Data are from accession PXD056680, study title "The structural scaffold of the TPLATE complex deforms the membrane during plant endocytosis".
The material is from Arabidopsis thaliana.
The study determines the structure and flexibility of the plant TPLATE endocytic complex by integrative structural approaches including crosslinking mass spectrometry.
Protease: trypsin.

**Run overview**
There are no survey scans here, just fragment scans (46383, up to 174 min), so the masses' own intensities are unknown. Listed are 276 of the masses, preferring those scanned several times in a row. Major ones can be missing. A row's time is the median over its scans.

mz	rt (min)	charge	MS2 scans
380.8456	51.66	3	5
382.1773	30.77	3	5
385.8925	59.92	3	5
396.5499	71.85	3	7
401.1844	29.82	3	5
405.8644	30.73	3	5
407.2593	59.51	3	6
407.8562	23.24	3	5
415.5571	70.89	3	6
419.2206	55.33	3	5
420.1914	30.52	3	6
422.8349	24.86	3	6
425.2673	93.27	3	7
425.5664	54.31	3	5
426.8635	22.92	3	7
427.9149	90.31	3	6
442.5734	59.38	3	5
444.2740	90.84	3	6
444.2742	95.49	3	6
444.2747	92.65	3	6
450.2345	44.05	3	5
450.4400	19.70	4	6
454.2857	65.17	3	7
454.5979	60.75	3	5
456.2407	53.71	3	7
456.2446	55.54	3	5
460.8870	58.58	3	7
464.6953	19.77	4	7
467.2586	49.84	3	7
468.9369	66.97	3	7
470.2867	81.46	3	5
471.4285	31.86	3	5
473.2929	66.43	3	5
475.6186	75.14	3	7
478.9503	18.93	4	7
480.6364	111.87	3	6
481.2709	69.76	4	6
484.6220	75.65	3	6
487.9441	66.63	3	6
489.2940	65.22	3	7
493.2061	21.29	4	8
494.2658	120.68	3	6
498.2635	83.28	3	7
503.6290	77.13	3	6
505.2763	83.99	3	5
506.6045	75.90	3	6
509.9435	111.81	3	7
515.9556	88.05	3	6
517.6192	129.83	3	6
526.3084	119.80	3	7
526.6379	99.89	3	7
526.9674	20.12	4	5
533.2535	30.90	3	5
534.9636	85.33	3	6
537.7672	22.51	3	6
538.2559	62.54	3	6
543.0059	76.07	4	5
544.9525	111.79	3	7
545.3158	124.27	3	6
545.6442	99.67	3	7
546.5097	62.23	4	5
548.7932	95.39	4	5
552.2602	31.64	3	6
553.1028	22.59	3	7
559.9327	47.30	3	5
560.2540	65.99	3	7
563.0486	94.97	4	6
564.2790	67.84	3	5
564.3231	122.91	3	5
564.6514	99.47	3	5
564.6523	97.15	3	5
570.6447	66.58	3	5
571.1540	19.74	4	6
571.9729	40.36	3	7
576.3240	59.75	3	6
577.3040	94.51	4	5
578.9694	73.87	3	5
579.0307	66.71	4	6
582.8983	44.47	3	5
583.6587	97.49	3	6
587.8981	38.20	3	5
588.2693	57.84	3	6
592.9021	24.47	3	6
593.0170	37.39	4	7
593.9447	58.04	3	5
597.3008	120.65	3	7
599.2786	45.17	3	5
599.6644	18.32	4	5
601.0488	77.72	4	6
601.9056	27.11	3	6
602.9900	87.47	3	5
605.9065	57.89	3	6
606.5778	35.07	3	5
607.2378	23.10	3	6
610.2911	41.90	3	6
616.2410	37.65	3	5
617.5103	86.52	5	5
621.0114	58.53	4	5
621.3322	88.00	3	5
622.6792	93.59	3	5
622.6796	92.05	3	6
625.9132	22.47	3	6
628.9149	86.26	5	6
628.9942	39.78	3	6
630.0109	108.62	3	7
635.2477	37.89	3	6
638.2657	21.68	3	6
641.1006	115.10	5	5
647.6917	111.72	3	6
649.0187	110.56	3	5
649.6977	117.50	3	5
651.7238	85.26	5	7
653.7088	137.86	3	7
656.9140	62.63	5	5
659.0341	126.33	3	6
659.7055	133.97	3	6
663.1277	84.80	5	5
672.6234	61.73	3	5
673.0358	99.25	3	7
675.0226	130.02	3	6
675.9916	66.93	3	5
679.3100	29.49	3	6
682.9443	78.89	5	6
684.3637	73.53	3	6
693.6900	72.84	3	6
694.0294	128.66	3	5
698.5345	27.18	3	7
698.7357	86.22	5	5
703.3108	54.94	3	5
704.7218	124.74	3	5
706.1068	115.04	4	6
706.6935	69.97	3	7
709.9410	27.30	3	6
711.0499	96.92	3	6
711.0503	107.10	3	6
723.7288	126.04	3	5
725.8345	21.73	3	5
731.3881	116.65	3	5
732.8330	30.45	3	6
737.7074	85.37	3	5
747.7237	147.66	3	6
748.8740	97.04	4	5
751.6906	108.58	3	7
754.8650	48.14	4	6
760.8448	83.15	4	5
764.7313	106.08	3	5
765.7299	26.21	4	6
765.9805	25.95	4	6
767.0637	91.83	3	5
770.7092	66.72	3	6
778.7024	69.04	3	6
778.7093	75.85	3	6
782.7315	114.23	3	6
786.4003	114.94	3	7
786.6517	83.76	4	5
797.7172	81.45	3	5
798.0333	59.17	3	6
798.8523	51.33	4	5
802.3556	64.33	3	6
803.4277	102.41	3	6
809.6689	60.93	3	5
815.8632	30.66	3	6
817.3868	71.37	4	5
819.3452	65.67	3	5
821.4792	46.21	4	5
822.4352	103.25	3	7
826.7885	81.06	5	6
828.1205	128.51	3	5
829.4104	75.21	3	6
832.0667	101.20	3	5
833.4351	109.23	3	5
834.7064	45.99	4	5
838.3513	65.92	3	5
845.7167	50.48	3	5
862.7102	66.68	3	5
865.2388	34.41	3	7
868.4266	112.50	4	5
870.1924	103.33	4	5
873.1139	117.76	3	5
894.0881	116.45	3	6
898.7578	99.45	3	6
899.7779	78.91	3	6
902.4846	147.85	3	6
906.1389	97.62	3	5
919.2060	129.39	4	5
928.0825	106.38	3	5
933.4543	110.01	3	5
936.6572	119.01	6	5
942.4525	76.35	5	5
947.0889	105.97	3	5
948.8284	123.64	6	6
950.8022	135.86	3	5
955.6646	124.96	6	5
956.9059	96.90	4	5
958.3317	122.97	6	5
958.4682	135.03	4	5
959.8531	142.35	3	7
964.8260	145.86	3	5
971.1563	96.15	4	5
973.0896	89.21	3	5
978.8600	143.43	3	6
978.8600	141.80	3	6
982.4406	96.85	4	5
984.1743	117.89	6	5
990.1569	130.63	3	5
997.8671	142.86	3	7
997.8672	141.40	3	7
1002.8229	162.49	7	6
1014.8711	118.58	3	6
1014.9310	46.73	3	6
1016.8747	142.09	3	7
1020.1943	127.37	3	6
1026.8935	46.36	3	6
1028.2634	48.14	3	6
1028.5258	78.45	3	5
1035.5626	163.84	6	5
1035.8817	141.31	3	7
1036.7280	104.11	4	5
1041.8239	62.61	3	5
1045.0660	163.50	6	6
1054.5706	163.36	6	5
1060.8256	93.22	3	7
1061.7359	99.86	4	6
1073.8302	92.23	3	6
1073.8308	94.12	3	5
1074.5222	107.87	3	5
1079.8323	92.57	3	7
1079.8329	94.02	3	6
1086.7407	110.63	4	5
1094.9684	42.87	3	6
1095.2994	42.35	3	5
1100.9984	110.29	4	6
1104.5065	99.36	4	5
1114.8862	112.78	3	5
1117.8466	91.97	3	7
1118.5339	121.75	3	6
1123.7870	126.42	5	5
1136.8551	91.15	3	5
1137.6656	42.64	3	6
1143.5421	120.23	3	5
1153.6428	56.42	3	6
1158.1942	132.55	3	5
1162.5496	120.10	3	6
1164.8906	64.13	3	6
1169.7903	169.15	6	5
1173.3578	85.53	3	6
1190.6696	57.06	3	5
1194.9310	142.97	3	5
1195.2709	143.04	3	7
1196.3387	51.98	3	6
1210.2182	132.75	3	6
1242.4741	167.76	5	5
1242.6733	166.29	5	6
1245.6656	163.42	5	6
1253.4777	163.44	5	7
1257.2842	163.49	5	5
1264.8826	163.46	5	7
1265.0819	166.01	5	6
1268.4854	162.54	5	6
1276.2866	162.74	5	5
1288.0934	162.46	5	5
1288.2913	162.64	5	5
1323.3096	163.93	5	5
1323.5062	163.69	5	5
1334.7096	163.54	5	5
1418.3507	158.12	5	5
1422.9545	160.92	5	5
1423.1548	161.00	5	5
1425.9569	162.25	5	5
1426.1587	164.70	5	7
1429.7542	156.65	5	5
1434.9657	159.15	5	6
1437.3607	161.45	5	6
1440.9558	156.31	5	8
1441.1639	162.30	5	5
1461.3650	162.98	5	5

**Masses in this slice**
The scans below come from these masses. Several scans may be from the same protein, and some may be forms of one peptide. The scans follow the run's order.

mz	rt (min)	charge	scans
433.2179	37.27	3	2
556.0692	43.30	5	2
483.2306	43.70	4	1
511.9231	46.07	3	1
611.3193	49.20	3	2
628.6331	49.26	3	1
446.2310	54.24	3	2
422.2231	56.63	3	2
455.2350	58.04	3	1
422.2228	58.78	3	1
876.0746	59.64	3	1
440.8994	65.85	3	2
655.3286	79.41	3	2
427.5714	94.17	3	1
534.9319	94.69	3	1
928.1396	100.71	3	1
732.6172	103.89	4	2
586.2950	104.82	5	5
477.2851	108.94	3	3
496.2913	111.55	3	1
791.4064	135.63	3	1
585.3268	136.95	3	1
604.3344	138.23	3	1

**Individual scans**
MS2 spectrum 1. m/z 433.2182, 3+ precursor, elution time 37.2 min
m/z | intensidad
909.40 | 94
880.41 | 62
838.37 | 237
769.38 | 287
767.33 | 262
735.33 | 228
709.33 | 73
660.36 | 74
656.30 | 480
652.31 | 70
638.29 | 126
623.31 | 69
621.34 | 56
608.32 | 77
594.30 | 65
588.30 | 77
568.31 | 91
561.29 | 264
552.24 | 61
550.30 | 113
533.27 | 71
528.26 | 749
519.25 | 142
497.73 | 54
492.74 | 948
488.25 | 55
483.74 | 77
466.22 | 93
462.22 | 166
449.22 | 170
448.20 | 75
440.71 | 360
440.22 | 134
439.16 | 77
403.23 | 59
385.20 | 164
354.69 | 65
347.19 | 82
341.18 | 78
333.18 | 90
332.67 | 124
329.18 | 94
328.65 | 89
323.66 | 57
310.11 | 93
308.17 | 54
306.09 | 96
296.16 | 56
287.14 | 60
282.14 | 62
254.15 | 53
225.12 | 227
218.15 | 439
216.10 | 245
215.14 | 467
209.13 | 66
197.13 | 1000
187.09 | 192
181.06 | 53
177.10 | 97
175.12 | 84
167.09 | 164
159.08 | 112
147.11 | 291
Leading candidate: ELASQIH[Carbamidomethyl]DEAK (90%)
Fragment annotation: 492.74 (y8++), 528.26 (y9++), 656.30 (y5+), 215.14 (a2+), 218.15 (y2+), 440.71 (y7-NH3++), 147.11 (y1+), 769.38 (y6+), 216.10 (SQ internal), 225.12 (b2-H2O+), 449.22 (y7++), 462.22 (y4+), 385.20 (y6++), 519.25 (y9-H2O++), 440.22 (y7-H2O++), 638.29 (y5-H2O+), 159.08 (AS internal), 329.18 (y3-H2O+), 310.11 (H[Carbamidomethyl]D internal), 328.65 (y5++), 347.19 (y3+), 483.74 (y8-H2O++), 439.16 (H[Carbamidomethyl]DE internal), 880.41 (y7-NH3+), 552.24 (IH[Carbamidomethyl]DE internal), 287.14 (ASQ internal), 296.16 (b3-H2O+), 308.17 (IH[Carbamidomethyl] internal)

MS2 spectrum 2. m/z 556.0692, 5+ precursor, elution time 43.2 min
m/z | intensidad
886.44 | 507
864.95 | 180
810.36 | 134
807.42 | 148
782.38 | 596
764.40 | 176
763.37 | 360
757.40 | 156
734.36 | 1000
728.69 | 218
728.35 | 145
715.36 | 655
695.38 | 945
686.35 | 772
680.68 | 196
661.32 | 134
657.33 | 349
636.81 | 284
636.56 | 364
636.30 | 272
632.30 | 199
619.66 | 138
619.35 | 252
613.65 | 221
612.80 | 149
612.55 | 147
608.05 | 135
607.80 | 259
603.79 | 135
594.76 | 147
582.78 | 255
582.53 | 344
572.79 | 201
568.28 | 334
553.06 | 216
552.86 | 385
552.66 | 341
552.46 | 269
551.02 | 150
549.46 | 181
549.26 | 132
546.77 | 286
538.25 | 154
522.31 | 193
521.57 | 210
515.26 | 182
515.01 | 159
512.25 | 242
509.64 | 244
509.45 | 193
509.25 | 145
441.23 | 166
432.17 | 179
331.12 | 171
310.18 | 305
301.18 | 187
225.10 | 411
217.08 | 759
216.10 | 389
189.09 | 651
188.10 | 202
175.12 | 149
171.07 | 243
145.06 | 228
Leading candidate: SENTGSGSSNQNSHPSRPAYVPPHLR (99%)
Fragment annotation: 734.36 (y20+++), 695.38 (y12++), 686.35 (y18+++), 217.08 (b2+), 715.36 (y19+++), 189.09 (a2+), 782.38 (y22+++), 225.10 (SH internal), 216.10 (NT internal), 552.86 (p-NH3^5 M+1), 763.37 (y21+++), 657.33 (y17+++), 552.66 (p-NH3^5), 310.18 (y5++), 552.46 (p-H2O^5), 145.06 (GS internal), 553.06 (p-NH3^5 M+2), 188.10 (NT-CO internal), 522.31 (y4+), 432.17 (b4+), 331.12 (b3+), 175.12 (y1+), 807.42 (y14++)

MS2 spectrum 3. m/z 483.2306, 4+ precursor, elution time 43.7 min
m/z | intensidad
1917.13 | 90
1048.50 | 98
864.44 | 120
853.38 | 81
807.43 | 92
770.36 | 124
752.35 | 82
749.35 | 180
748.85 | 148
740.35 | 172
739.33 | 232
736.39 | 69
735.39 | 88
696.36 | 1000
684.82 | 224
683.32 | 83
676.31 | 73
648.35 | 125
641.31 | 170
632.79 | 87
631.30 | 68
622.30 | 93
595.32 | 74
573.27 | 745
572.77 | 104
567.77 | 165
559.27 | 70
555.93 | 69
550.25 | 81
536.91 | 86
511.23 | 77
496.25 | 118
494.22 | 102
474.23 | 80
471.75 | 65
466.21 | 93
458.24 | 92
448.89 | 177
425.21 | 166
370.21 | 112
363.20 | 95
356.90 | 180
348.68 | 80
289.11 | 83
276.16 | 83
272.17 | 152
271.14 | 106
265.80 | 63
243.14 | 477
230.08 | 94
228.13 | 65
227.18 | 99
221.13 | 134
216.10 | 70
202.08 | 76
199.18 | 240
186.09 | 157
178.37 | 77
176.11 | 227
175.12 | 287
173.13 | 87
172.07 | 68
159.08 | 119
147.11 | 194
Leading candidate: FTGQQSFLNHSNHQER (99%)
Fragment annotation: 175.12 (y1+), 684.82 (y11++), 749.35 (y12++ M+1), 740.35 (y12-NH3++), 641.31 (y10++), 567.77 (y9++), 748.85 (y12++), 221.13 (a2+), 770.36 (y6+), 632.79 (y10-NH3++), 683.32 (y5+), 752.35 (y6-H2O+), 511.23 (y8++), 676.31 (y11-NH3++), 559.27 (y9-NH3++)

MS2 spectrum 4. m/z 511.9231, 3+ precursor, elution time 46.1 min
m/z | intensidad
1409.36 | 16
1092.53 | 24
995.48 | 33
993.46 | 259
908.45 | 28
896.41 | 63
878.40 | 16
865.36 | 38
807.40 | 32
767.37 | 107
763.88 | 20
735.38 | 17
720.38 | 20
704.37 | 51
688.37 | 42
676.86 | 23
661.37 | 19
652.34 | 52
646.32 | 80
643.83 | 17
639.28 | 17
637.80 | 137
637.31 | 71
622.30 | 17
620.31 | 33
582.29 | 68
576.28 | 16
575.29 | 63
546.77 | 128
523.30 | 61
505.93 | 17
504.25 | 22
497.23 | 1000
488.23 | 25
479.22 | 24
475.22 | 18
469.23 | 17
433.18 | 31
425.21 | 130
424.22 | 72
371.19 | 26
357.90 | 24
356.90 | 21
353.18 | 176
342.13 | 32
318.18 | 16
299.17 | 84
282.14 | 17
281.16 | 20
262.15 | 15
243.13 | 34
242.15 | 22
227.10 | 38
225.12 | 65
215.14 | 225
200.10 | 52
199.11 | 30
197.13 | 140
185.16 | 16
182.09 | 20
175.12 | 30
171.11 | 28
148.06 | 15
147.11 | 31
Leading candidate: EIQAVPEDEGYRK (99%)
Fragment annotation: 497.23 (y8++), 993.46 (y8+), 215.14 (a2+), 353.18 (b3-H2O+), 197.13 (VP internal), 637.80 (y11-NH3++), 546.77 (y9++), 767.37 (y6+), 299.17 (QAV internal), 646.32 (y11++), 424.22 (b4-H2O+), 637.31 (y11-H2O++), 582.29 (y10++), 225.12 (b2-H2O+), 896.41 (y7+), 523.30 (y4+), 200.10 (QA internal), 652.34 (y5+), 227.10 (PE internal), 243.13 (b2+), 342.13 (PED internal), 147.11 (y1+), 199.11 (PE-CO internal), 171.11 (AV internal), 371.19 (b3+), 488.23 (y8-H2O++), 1092.53 (y9+), 242.15 (IQ internal), 878.40 (y7-H2O+), 262.15 (y4++)

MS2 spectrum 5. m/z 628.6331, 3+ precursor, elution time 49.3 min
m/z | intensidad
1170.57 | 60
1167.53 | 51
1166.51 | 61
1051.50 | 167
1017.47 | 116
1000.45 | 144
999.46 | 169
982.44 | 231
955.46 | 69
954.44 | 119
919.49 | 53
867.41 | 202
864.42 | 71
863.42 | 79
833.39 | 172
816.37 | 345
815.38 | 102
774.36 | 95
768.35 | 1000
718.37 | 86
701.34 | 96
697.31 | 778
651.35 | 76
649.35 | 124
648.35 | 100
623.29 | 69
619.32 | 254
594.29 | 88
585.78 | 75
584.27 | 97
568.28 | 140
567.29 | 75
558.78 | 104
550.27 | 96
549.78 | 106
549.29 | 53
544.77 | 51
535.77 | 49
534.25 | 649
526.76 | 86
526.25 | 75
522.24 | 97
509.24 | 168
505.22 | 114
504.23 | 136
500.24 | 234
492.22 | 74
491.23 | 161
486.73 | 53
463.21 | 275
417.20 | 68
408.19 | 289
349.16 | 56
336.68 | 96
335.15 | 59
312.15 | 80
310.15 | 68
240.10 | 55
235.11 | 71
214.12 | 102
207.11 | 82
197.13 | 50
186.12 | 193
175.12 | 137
Leading candidate: QQQHPVDPSVAYAQC[Carbamidomethyl]R (99%)
Fragment annotation: 768.35 (y6+), 697.31 (y5+), 534.25 (y4+), 816.37 (b7-NH3+), 408.19 (b7-H2O++), 463.21 (y3+), 500.24 (b9-H2O++), 867.41 (y7+), 833.39 (b7+), 999.46 (b9-H2O+), 509.24 (b9++), 1051.50 (y9+), 1000.45 (b9-NH3+), 175.12 (y1+), 504.23 (b4-H2O+), 954.44 (y8+), 1017.47 (b9+), 505.22 (b4-NH3+), 549.78 (b10-H2O++), 558.78 (b10++), 815.38 (b7-H2O+), 522.24 (b4+), 701.34 (b6-NH3+), 594.29 (b11++), 718.37 (b6+), 207.11 (AY-CO internal), 312.15 (PVD internal), 585.78 (b11-NH3++), 526.25 (y9++), 235.11 (AY internal), 310.15 (b5++), 417.20 (b7++), 1166.51 (y10+), 1170.57 (b11-NH3+), 335.15 (y2+), 349.16 (y5++), 240.10 (b2-NH3+), 197.13 (PV internal)

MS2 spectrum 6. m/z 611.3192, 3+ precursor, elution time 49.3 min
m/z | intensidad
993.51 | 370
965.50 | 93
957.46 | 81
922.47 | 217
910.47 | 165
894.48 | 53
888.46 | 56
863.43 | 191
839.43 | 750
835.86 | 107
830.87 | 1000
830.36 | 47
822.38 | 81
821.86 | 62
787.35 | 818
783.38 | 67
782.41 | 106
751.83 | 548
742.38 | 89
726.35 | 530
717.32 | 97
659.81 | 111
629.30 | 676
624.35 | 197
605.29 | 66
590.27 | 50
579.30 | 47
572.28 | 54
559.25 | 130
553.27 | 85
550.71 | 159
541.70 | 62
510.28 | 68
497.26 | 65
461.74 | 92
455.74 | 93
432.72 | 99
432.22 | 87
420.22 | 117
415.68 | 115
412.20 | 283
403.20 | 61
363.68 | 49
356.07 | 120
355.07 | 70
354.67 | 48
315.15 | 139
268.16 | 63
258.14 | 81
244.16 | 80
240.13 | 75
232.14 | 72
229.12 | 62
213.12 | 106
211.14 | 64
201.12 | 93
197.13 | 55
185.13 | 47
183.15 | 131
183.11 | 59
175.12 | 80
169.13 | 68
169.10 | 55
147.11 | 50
Leading candidate: NRPAASEPVAPLPAND[Carbamidomethyl]R (70%)
Fragment annotation: 839.43 (y7+), 629.30 (y5+), 726.35 (b7+), 993.51 (b10+), 412.20 (b8++), 922.47 (b9+), 910.47 (y8+), 315.15 (y5++), 420.22 (y7++), 455.74 (y8++), 461.74 (b9++), 742.38 (y6+), 175.12 (y1+), 240.13 (PAA internal), 510.28 (b5+), 497.26 (b10++), 268.16 (PVA internal), 403.20 (b8-H2O++), 894.48 (a9+), 363.68 (b7++), 354.67 (b7-H2O++), 579.30 (b6-H2O+)

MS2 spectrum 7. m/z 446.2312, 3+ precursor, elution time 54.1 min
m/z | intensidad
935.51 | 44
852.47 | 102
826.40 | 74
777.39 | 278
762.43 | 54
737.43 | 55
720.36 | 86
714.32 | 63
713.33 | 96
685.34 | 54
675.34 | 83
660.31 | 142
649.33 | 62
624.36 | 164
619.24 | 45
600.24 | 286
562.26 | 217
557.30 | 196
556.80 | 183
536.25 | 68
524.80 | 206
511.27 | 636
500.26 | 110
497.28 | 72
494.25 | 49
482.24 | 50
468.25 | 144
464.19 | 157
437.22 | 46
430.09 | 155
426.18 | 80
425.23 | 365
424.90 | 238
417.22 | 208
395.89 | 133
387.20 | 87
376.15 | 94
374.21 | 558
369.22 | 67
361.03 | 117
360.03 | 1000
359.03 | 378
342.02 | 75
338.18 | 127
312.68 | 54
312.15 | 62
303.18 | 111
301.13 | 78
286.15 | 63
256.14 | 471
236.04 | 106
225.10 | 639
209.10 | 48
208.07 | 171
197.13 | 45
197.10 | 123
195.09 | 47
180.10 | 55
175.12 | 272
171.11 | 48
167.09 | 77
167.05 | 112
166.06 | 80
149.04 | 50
Leading candidate: SHLM[Oxidation]DLLHAQR (99%)
Fragment annotation: 225.10 (b2+), 511.27 (y4+), 374.21 (y3+), 256.14 (y4++), 425.23 (p-CH4SO+++ M+1), 600.24 (b5+), 175.12 (y1+), 424.90 (p-CH4SO+++), 417.22 (y10+++), 524.80 (y9-CH4SO++), 557.30 (y9++ M+1), 556.80 (y9++), 624.36 (y5+), 338.18 (b3+), 197.10 (a2+), 303.18 (y2+), 852.47 (y7+), 713.33 (b6+), 376.15 (LM[Oxidation]D internal), 536.25 (b5-CH4SO+), 369.22 (y6++), 286.15 (y2-NH3+), 649.33 (b6-CH4SO+), 737.43 (y6+), 312.68 (y5++), 482.24 (b8++), 494.25 (y4-NH3+), 209.10 (HA internal), 935.51 (y8-CH4SO+)

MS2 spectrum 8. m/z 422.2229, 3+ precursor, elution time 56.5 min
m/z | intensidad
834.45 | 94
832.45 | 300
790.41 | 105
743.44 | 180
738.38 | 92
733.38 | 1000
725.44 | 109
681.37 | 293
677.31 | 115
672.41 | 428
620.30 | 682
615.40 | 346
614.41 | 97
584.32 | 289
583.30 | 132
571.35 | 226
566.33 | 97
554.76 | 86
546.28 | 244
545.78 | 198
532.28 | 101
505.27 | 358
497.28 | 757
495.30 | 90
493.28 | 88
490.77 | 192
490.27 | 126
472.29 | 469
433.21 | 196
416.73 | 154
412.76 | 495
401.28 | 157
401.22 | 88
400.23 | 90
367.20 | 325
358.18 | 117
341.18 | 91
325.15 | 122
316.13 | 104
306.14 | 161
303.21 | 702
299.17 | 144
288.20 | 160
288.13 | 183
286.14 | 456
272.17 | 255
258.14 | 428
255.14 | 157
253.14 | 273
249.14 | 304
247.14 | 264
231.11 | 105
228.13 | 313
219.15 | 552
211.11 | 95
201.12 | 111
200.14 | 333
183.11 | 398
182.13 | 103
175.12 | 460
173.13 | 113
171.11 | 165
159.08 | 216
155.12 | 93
Leading candidate: VE[Carbamidomethyl]FVLDSDKR (80%) / [Carbamidomethyl]-VEFVLDSDKR (10%)
The fragments leave the site open.
Fragment annotation (top candidate): 733.38 (y6+), 303.21 (y2+), 620.30 (y5+), 175.12 (y1+), 286.14 (b2+), 258.14 (a2+), 505.27 (y4+), 367.20 (y6++), 832.45 (y7+), 253.14 (y4++), 433.21 (b3+), 416.73 (y7++), 583.30 (y9++), 490.27 (y8++), 532.28 (b4+), 400.23 (y3-H2O+), 401.22 (y3-NH3+)

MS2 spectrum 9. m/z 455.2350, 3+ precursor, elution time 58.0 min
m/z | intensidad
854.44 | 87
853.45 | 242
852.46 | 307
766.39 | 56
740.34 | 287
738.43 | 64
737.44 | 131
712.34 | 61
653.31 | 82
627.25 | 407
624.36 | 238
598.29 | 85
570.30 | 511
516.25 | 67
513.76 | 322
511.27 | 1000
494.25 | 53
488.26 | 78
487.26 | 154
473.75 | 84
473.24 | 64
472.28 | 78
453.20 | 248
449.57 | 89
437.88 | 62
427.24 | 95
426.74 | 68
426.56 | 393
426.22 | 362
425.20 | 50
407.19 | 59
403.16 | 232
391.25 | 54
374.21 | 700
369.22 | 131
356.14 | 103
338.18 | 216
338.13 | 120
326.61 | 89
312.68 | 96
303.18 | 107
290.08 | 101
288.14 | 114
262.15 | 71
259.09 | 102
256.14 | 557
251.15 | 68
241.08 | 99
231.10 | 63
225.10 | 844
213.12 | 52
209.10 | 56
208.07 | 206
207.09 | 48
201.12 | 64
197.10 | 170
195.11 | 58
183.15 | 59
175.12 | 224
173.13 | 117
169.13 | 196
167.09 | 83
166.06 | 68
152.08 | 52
Leading candidate: not identified

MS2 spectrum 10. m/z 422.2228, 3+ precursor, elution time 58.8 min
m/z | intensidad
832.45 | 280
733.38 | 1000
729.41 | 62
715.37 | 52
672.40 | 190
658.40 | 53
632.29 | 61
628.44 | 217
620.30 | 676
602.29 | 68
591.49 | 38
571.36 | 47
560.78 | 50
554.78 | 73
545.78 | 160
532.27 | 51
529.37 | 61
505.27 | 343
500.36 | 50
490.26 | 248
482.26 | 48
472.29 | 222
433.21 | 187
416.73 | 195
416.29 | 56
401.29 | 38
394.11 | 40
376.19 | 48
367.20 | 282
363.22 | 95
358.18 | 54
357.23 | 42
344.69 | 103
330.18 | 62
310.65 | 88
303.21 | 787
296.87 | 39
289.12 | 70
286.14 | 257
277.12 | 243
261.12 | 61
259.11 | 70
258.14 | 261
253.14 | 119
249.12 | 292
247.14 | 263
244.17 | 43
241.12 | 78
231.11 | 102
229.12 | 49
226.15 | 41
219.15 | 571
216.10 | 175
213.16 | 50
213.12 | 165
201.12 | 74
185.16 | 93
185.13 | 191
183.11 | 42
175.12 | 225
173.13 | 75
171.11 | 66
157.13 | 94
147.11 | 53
Leading candidate: [Carbamidomethyl]-VEFVLDSDKR (85%)
Fragment annotation: 733.38 (y6+), 303.21 (y2+), 620.30 (y5+), 219.15 (FV-CO internal), 505.27 (y4+), 249.12 (EF-CO internal), 367.20 (y6++), 832.45 (y7+), 247.14 (FV internal), 258.14 (a2+), 286.14 (b2+), 490.26 (y8++), 277.12 (EF internal), 175.12 (y1+), 416.73 (y7++), 433.21 (b3+), 253.14 (y4++), 185.16 (VL-CO internal), 310.65 (y5++), 201.12 (LD-CO internal), 554.78 (y9++), 259.11 (EF-H2O internal), 602.29 (y5-H2O+), 358.18 (EFV-H2O internal), 715.37 (y6-H2O+), 532.27 (b4+), 213.16 (VL internal), 229.12 (LD internal), 376.19 (EFV internal)

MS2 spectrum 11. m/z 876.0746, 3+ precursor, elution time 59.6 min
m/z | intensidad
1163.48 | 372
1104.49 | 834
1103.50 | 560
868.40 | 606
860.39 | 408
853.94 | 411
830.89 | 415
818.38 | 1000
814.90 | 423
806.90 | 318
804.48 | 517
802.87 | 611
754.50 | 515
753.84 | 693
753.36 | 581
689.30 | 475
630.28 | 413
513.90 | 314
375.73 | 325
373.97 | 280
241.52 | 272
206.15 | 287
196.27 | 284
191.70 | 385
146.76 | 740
Leading candidate: no peptide assigned

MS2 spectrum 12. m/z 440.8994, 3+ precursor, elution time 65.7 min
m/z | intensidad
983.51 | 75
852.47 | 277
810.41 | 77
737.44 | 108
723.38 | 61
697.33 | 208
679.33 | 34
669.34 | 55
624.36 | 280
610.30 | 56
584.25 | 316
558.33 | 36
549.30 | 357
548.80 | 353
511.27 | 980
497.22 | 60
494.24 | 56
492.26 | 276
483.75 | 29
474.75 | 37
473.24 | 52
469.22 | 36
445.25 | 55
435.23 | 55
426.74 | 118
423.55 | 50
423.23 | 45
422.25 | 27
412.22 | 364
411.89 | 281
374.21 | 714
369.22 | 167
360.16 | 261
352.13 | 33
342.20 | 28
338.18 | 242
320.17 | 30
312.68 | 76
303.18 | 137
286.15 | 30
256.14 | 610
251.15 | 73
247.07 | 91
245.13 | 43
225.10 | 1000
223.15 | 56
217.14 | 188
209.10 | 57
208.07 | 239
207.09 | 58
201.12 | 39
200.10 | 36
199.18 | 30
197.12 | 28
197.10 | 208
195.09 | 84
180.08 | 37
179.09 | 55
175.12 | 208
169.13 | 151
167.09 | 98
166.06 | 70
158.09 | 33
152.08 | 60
Against scan 7, the neutral mass is about 16.00 Da lighter. The peaks in common include scan 7's y3+, y4+, y4++, y5+, y5++, y6+, y6++ and y7+. Shifted by that mass, divided by the ion's charge: scan 7's b5+ to 584.25, b6+ to 697.33, y9++ to 548.80, y10+++ to 411.89.
Leading candidate: SHLMDLLHAQR (99%)
Fragment annotation: 225.10 (b2+), 511.27 (y4+), 374.21 (y3+), 256.14 (y4++), 412.22 (y10+++ M+1), 549.30 (y9++ M+1), 548.80 (y9++), 584.25 (b5+), 411.89 (y10+++), 624.36 (y5+), 852.47 (y7+), 492.26 (y8++), 360.16 (LMD internal), 338.18 (b3+), 175.12 (y1+), 697.33 (b6+), 197.10 (a2+), 217.14 (LM-CO internal), 369.22 (y6++), 303.18 (y2+), 426.74 (y7++), 737.44 (y6+), 247.07 (MD internal), 810.41 (b7+), 312.68 (y5++), 983.51 (y8+), 251.15 (HL internal), 497.22 (HLMD internal), 207.09 (b2-H2O+), 209.10 (HA internal), 494.24 (y4-NH3+), 223.15 (HL-CO internal), 435.23 (p-NH3+++), 669.34 (a6+), 473.24 (LMDL internal), 245.13 (LM internal), 200.10 (AQ internal), 469.22 (b4+), 679.33 (b6-H2O+), 158.09 (y1-NH3+), 286.15 (y2-NH3+), 320.17 (b3-H2O+), 483.75 (y8-NH3++), 342.20 (DLL internal)

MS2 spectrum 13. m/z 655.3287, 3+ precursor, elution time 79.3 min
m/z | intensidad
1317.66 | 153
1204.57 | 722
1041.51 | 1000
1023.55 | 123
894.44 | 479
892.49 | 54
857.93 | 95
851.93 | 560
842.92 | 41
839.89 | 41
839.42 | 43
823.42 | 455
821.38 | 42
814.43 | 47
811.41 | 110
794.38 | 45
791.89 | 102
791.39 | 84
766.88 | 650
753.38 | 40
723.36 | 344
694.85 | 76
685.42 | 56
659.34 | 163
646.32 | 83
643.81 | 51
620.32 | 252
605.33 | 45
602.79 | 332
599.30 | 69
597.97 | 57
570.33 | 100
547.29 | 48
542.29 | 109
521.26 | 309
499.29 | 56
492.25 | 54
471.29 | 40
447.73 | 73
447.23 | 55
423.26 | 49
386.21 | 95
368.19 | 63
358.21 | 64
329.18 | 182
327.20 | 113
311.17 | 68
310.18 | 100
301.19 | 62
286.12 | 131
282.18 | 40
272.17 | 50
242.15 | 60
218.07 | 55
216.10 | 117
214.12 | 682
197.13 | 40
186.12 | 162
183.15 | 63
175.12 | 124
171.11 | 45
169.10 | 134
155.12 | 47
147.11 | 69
Leading candidate: unknown

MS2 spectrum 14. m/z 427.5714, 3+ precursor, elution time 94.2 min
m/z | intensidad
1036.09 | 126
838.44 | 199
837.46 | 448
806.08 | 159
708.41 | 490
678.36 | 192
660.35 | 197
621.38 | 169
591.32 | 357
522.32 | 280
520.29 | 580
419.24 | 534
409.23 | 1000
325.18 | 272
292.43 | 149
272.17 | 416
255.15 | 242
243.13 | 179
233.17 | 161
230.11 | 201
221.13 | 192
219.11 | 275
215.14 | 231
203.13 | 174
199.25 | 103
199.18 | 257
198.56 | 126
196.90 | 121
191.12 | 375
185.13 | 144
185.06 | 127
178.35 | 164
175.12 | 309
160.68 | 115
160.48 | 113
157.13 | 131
Leading candidate: QTLLFSATFPR (99%)
Fragment annotation: 520.29 (y4+), 419.24 (y3+), 272.17 (y2+), 591.32 (y5+), 175.12 (y1+), 325.18 (b3-H2O+), 255.15 (y2-NH3+), 230.11 (b2+), 660.35 (y6-H2O+), 678.36 (y6+)

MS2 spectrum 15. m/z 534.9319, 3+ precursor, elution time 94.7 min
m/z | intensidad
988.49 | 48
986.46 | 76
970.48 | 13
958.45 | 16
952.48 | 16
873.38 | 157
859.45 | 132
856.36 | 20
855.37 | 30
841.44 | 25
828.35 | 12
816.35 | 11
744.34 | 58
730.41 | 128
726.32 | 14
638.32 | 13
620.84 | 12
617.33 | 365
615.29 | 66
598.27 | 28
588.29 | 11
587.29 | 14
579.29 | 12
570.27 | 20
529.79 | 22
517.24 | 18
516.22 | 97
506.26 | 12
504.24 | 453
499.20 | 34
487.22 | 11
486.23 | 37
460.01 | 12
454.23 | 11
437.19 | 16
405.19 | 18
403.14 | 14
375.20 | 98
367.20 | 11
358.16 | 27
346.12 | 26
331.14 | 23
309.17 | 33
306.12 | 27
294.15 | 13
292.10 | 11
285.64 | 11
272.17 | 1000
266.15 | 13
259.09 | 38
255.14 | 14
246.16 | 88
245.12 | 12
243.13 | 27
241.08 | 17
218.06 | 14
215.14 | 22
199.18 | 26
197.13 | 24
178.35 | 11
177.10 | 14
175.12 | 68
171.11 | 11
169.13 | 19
Leading candidate: LGC[Carbamidomethyl]GQVEELIEEAR (99%)
Fragment annotation: 504.24 (y4+), 617.33 (y5+), 873.38 (b8+), 859.45 (y7+), 730.41 (y6+), 375.20 (y3+), 516.22 (b5+), 246.16 (y2+), 986.46 (b9+), 175.12 (y1+), 615.29 (b6+), 744.34 (b7+), 988.49 (y8+), 259.09 (EE internal), 486.23 (y4-H2O+), 499.20 (b5-NH3+), 309.17 (y5++), 855.37 (b8-H2O+), 598.27 (b6-NH3+), 243.13 (EL internal), 358.16 (VEE internal), 346.12 (C[Carbamidomethyl]GQ internal), 841.44 (y7-H2O+), 331.14 (b3+), 215.14 (EL-CO internal), 856.36 (b8-NH3+), 241.08 (EE-H2O internal), 218.06 (GC[Carbamidomethyl] internal), 587.29 (a6+), 403.14 (GC[Carbamidomethyl]GQ internal), 726.32 (b7-H2O+), 970.48 (y8-H2O+), 487.22 (y4-NH3+), 171.11 (b2+)

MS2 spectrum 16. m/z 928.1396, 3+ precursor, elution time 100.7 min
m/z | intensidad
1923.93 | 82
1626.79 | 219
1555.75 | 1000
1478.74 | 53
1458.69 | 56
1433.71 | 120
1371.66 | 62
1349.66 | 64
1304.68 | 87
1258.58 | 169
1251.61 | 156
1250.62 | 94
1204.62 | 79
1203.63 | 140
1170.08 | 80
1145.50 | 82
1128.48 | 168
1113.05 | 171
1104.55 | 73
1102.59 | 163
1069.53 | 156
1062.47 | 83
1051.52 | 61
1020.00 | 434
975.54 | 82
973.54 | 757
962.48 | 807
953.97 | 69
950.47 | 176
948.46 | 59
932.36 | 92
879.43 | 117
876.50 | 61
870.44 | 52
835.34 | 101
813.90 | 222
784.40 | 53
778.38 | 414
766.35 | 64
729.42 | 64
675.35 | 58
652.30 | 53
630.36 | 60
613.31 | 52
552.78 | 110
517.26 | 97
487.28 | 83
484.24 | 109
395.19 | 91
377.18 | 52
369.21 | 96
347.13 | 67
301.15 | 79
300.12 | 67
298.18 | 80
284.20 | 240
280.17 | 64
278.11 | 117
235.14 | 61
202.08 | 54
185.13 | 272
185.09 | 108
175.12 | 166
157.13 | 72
Leading candidate: DTLHNANLATAQVETTEPFVNEIVR (99%)
Fragment annotation: 973.54 (y8+), 950.47 (b9+), 175.12 (y1+), 1102.59 (y9+), 1203.63 (y10+), 1433.71 (y12+), 879.43 (b8+), 552.78 (b11-H2O++), 517.26 (b10-H2O++), 1250.62 (b12+), 1304.68 (y11+), 487.28 (y8++), 301.15 (TAQ internal), 1104.55 (b11-H2O+), 953.97 (b18++), 1349.66 (b13+), 729.42 (y6+), 766.35 (b7+), 1051.52 (b10+), 876.50 (y7+), 630.36 (y5+), 675.35 (b13++), 652.30 (b6+), 1478.74 (b14+)

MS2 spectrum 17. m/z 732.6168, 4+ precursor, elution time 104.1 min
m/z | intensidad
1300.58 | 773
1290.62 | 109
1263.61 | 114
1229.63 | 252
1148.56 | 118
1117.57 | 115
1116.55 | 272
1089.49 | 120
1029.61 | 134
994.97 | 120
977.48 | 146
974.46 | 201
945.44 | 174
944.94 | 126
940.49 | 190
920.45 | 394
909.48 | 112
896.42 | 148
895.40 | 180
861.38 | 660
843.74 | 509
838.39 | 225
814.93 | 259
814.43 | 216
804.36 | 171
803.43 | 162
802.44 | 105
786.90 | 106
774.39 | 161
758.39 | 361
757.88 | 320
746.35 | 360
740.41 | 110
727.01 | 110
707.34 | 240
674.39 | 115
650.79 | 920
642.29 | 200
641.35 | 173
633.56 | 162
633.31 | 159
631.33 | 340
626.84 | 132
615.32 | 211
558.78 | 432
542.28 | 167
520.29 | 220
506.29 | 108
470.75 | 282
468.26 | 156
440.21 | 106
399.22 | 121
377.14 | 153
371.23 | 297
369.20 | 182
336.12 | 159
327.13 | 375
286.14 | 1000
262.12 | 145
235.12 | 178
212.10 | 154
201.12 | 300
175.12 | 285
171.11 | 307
Leading candidate: GLDIPHVAHVVNFDLPNDIDDYVH[Carbamidomethyl]R (90%)
Fragment annotation: 286.14 (b3+), 650.79 (y10++), 1300.58 (y10+), 861.38 (y6+), 843.74 (y21+++), 327.13 (PND internal), 758.39 (b14++ M+1), 746.35 (y5+), 631.33 (y4+), 757.88 (b14++), 171.11 (b2+), 371.23 (a4+), 175.12 (y1+), 470.75 (b9++), 814.93 (b15++ M+1), 707.34 (y11++), 838.39 (y13++), 520.29 (b10++), 814.43 (b15++), 615.32 (b6-H2O+), 974.46 (y7+), 642.29 (y10-NH3++), 940.49 (b9+), 369.20 (y2+), 895.40 (y14++), 235.12 (PH internal), 945.44 (y15++ M+1), 641.35 (PHVAHV internal), 542.28 (PHVAH internal), 803.43 (b8+), 468.26 (y3+), 212.10 (PN internal), 377.14 (NFD internal), 977.48 (b18++), 262.12 (NF internal), 626.84 (b12++), 944.94 (y15++), 399.22 (b4+), 1089.49 (y8+), 440.21 (DLPN internal)

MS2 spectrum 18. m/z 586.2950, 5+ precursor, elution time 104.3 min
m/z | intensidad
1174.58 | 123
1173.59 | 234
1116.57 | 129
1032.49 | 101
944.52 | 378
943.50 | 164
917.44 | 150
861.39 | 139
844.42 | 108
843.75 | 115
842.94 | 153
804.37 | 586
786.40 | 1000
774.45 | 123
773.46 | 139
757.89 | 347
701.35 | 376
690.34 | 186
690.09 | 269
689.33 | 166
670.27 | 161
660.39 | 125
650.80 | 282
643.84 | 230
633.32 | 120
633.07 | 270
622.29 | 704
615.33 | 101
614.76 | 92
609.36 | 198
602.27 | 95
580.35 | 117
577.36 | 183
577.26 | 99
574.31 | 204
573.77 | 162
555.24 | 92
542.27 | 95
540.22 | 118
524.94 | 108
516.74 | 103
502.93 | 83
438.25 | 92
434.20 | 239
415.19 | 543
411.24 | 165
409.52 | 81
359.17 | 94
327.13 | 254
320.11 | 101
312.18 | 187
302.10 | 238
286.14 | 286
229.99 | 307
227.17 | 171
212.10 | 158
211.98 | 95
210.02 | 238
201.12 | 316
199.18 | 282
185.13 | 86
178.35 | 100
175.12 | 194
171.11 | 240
Leading candidate: GLDIPHVAH[Carbamidomethyl]VVNFDLPNDIDDYVHR (50%) / GLDIPH[Carbamidomethyl]VAHVVNFDLPNDIDDYVHR (10%) / GLDIPHVAHVVNFD[Carbamidomethyl]LPNDIDDYVHR (5%)
The fragments leave the site open.
Fragment annotation (top candidate): 786.40 (b14++), 622.29 (y10++), 804.37 (y6+), 415.19 (y10+++), 286.14 (b3+), 327.13 (PND internal), 171.11 (b2+), 574.31 (y4+), 175.12 (y1+), 312.18 (y2+), 689.33 (y5+), 411.24 (y3+), 573.77 (y9++), 670.27 (PNDIDD internal), 842.94 (b15++), 917.44 (y7+), 843.75 (y21+++), 516.74 (y8++), 1032.49 (y8+), 615.33 (b6-H2O+), 555.24 (PNDID internal)

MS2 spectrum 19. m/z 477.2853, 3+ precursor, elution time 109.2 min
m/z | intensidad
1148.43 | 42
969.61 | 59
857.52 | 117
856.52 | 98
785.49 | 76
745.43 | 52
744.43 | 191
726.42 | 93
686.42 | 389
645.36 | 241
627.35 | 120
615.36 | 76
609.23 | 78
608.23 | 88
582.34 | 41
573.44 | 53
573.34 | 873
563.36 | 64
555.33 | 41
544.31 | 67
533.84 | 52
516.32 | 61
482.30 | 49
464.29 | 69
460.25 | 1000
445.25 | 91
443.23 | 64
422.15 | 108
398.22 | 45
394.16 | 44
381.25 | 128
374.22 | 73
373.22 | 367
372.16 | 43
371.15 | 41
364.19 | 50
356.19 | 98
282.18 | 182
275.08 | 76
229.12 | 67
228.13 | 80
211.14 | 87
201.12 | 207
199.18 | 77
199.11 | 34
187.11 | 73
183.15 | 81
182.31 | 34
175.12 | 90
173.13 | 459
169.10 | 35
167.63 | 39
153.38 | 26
Leading candidate: TVYPLAVILSPTR (99%)
Fragment annotation: 460.25 (y4+), 573.34 (y5+), 173.13 (a2+), 686.42 (y6+), 373.22 (y3+), 645.36 (b6+), 201.12 (b2+), 744.43 (b7+), 282.18 (PLA internal), 381.25 (PLAV internal), 627.35 (b6-H2O+), 857.52 (b8+), 856.52 (y8+), 356.19 (y3-NH3+), 726.42 (b7-H2O+), 445.25 (YPLA internal), 175.12 (y1+), 211.14 (PL internal), 615.36 (y11++), 785.49 (y7+), 187.11 (y3++), 443.23 (b4-H2O+), 969.61 (y9+), 533.84 (y10++), 364.19 (b3+), 555.33 (y5-H2O+), 199.11 (PT internal)

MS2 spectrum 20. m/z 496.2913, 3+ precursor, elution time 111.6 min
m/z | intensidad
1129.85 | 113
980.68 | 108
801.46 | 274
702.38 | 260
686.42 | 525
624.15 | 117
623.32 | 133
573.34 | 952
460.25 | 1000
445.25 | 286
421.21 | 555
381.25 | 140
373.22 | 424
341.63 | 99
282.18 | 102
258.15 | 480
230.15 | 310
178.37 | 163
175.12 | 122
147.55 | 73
Relative to scan 19, this peptide measures about 57.02 Da heavier. Recurring here: scan 19's y1+, y3+, y4+, y5+ and y6+. Shifted by that mass: that scan's b2+ to 258.15, b3+ to 421.21, b6+ to 702.38, b7+ to 801.46.
Leading candidate: [Carbamidomethyl]-TVYPLAVILSPTR (70%)
Fragment annotation: 460.25 (y4+), 573.34 (y5+), 421.21 (b3+), 686.42 (y6+), 258.15 (b2+), 373.22 (y3+), 230.15 (a2+), 445.25 (YPLA internal), 801.46 (b7+), 702.38 (b6+), 381.25 (PLAV internal), 175.12 (y1+), 282.18 (PLA internal)

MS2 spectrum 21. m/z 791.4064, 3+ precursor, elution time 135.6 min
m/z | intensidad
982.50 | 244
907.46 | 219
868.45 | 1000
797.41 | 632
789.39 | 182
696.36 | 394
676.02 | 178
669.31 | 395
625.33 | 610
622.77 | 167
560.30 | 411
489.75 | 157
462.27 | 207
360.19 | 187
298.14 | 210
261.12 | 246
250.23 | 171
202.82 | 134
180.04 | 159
Leading candidate: LSPYVPAELEEYIATAYSSIR (90%)
Fragment annotation: 868.45 (y8+), 797.41 (y7+), 625.33 (y5+), 560.30 (b5+), 696.36 (y6+), 261.12 (PY internal), 298.14 (PAE internal), 462.27 (y4+)

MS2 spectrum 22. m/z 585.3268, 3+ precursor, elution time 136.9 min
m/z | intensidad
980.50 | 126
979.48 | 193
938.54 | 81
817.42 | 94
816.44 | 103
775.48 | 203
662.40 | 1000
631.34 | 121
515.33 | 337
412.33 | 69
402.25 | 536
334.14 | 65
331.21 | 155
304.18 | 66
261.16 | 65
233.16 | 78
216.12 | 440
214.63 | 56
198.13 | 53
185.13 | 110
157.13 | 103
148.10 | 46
Leading candidate: LAADFLANYIFLAVGR (99%)
Fragment annotation: 662.40 (y6+), 402.25 (y4+), 515.33 (y5+), 775.48 (y7+), 979.48 (b9+), 331.21 (y3+), 631.34 (b6+), 185.13 (b2+), 157.13 (a2+), 816.44 (b8+), 938.54 (y8+), 233.16 (FL-CO internal), 334.14 (ADF internal), 261.16 (FL internal)

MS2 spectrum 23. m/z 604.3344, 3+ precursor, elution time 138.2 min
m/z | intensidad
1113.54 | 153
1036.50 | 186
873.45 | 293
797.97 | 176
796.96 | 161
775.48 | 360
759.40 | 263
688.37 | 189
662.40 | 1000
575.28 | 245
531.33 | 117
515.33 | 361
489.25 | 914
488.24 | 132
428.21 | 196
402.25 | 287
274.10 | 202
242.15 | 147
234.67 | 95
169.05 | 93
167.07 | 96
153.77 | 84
Relative to scan 22, this peptide measures about 57.02 Da heavier. The peaks in common include that scan's y4+, y5+, y6+ and y7+. Moved by the same mass: scan 22's b2+ to 242.15, b6+ to 688.37, b8+ to 873.45, b9+ to 1036.50.
Leading candidate: [Carbamidomethyl]-LAADFLANYIFLAVGR (70%)
Fragment annotation: 662.40 (y6+), 515.33 (y5+), 775.48 (y7+), 873.45 (b8+), 402.25 (y4+), 759.40 (b7+), 575.28 (b5+), 428.21 (b4+), 688.37 (b6+), 1036.50 (b9+), 242.15 (b2+)

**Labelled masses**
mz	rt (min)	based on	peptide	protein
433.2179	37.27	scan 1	ELASQIH[Carbamidomethyl]DEAK	RH37
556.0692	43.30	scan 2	SENTGSGSSNQNSHPSRPAYVPPHLR	RH37
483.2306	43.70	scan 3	FTGQQSFLNHSNHQER	T6H20.50
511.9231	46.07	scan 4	EIQAVPEDEGYRK	At5g52840
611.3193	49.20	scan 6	NRPAASEPVAPLPAND[Carbamidomethyl]R (uncertain)	RH37, if the peptide is right
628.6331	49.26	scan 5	QQQHPVDPSVAYAQC[Carbamidomethyl]R	T6H20.50
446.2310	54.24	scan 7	SHLM[Oxidation]DLLHAQR	RH37 (or a close relative)
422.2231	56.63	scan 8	VE[Carbamidomethyl]FVLDSDKR (site uncertain)	RH37
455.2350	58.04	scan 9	unlabelled	-
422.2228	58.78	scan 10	[Carbamidomethyl]-VEFVLDSDKR	RH37
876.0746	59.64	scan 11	unlabelled	-
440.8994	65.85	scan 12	SHLMDLLHAQR	RH37 (or a close relative)
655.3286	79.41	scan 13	unlabelled	-
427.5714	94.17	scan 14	QTLLFSATFPR	RH37
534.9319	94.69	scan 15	LGC[Carbamidomethyl]GQVEELIEEAR	At5g52840
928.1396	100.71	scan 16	DTLHNANLATAQVETTEPFVNEIVR	T6H20.50
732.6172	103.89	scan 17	GLDIPHVAHVVNFDLPNDIDDYVH[Carbamidomethyl]R	RH37 (or a close relative)
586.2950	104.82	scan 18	GLDIPHVAH[Carbamidomethyl]VVNFDLPNDIDDYVHR (only a guess)	RH37 (or a close relative), if the peptide is right
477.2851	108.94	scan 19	TVYPLAVILSPTR	RH37
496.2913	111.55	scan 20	[Carbamidomethyl]-TVYPLAVILSPTR (uncertain)	RH37, if the peptide is right
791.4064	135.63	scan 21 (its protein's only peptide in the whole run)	LSPYVPAELEEYIATAYSSIR	MCM7 (rests on one peptide)
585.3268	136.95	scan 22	LAADFLANYIFLAVGR	RH37
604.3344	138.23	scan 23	[Carbamidomethyl]-LAADFLANYIFLAVGR (uncertain)	RH37, if the peptide is right

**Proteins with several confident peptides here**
- Scans 1, 2, 7, 8, 10, 12, 14, 17, 19 and 22: 8 peptides of DEAD-box ATP-dependent RNA helicase 37 (RH37, Q84W89). These scans cover residues 11-36, 235-258, 348-358, 363-378, 390-410 and 481-505 of its 633 residues. 2 of the peptides could also come from a close relative. Scans 6, 18, 20 and 23 may belong here too.
- Scans 3, 5 and 16: 3 peptides of Uncharacterized protein T6H20.50 (T6H20.50, Q9STG4). These scans cover residues 518-558 and 569-584 of its 1171 residues.
- Scans 4 and 15: 2 peptides of Probable NADH dehydrogenase [ubiquinone] 1 alpha subcomplex subunit 5, mitochondrial (At5g52840, Q9FLX7). These scans cover residues 43-55 and 81-94 of its 169 residues.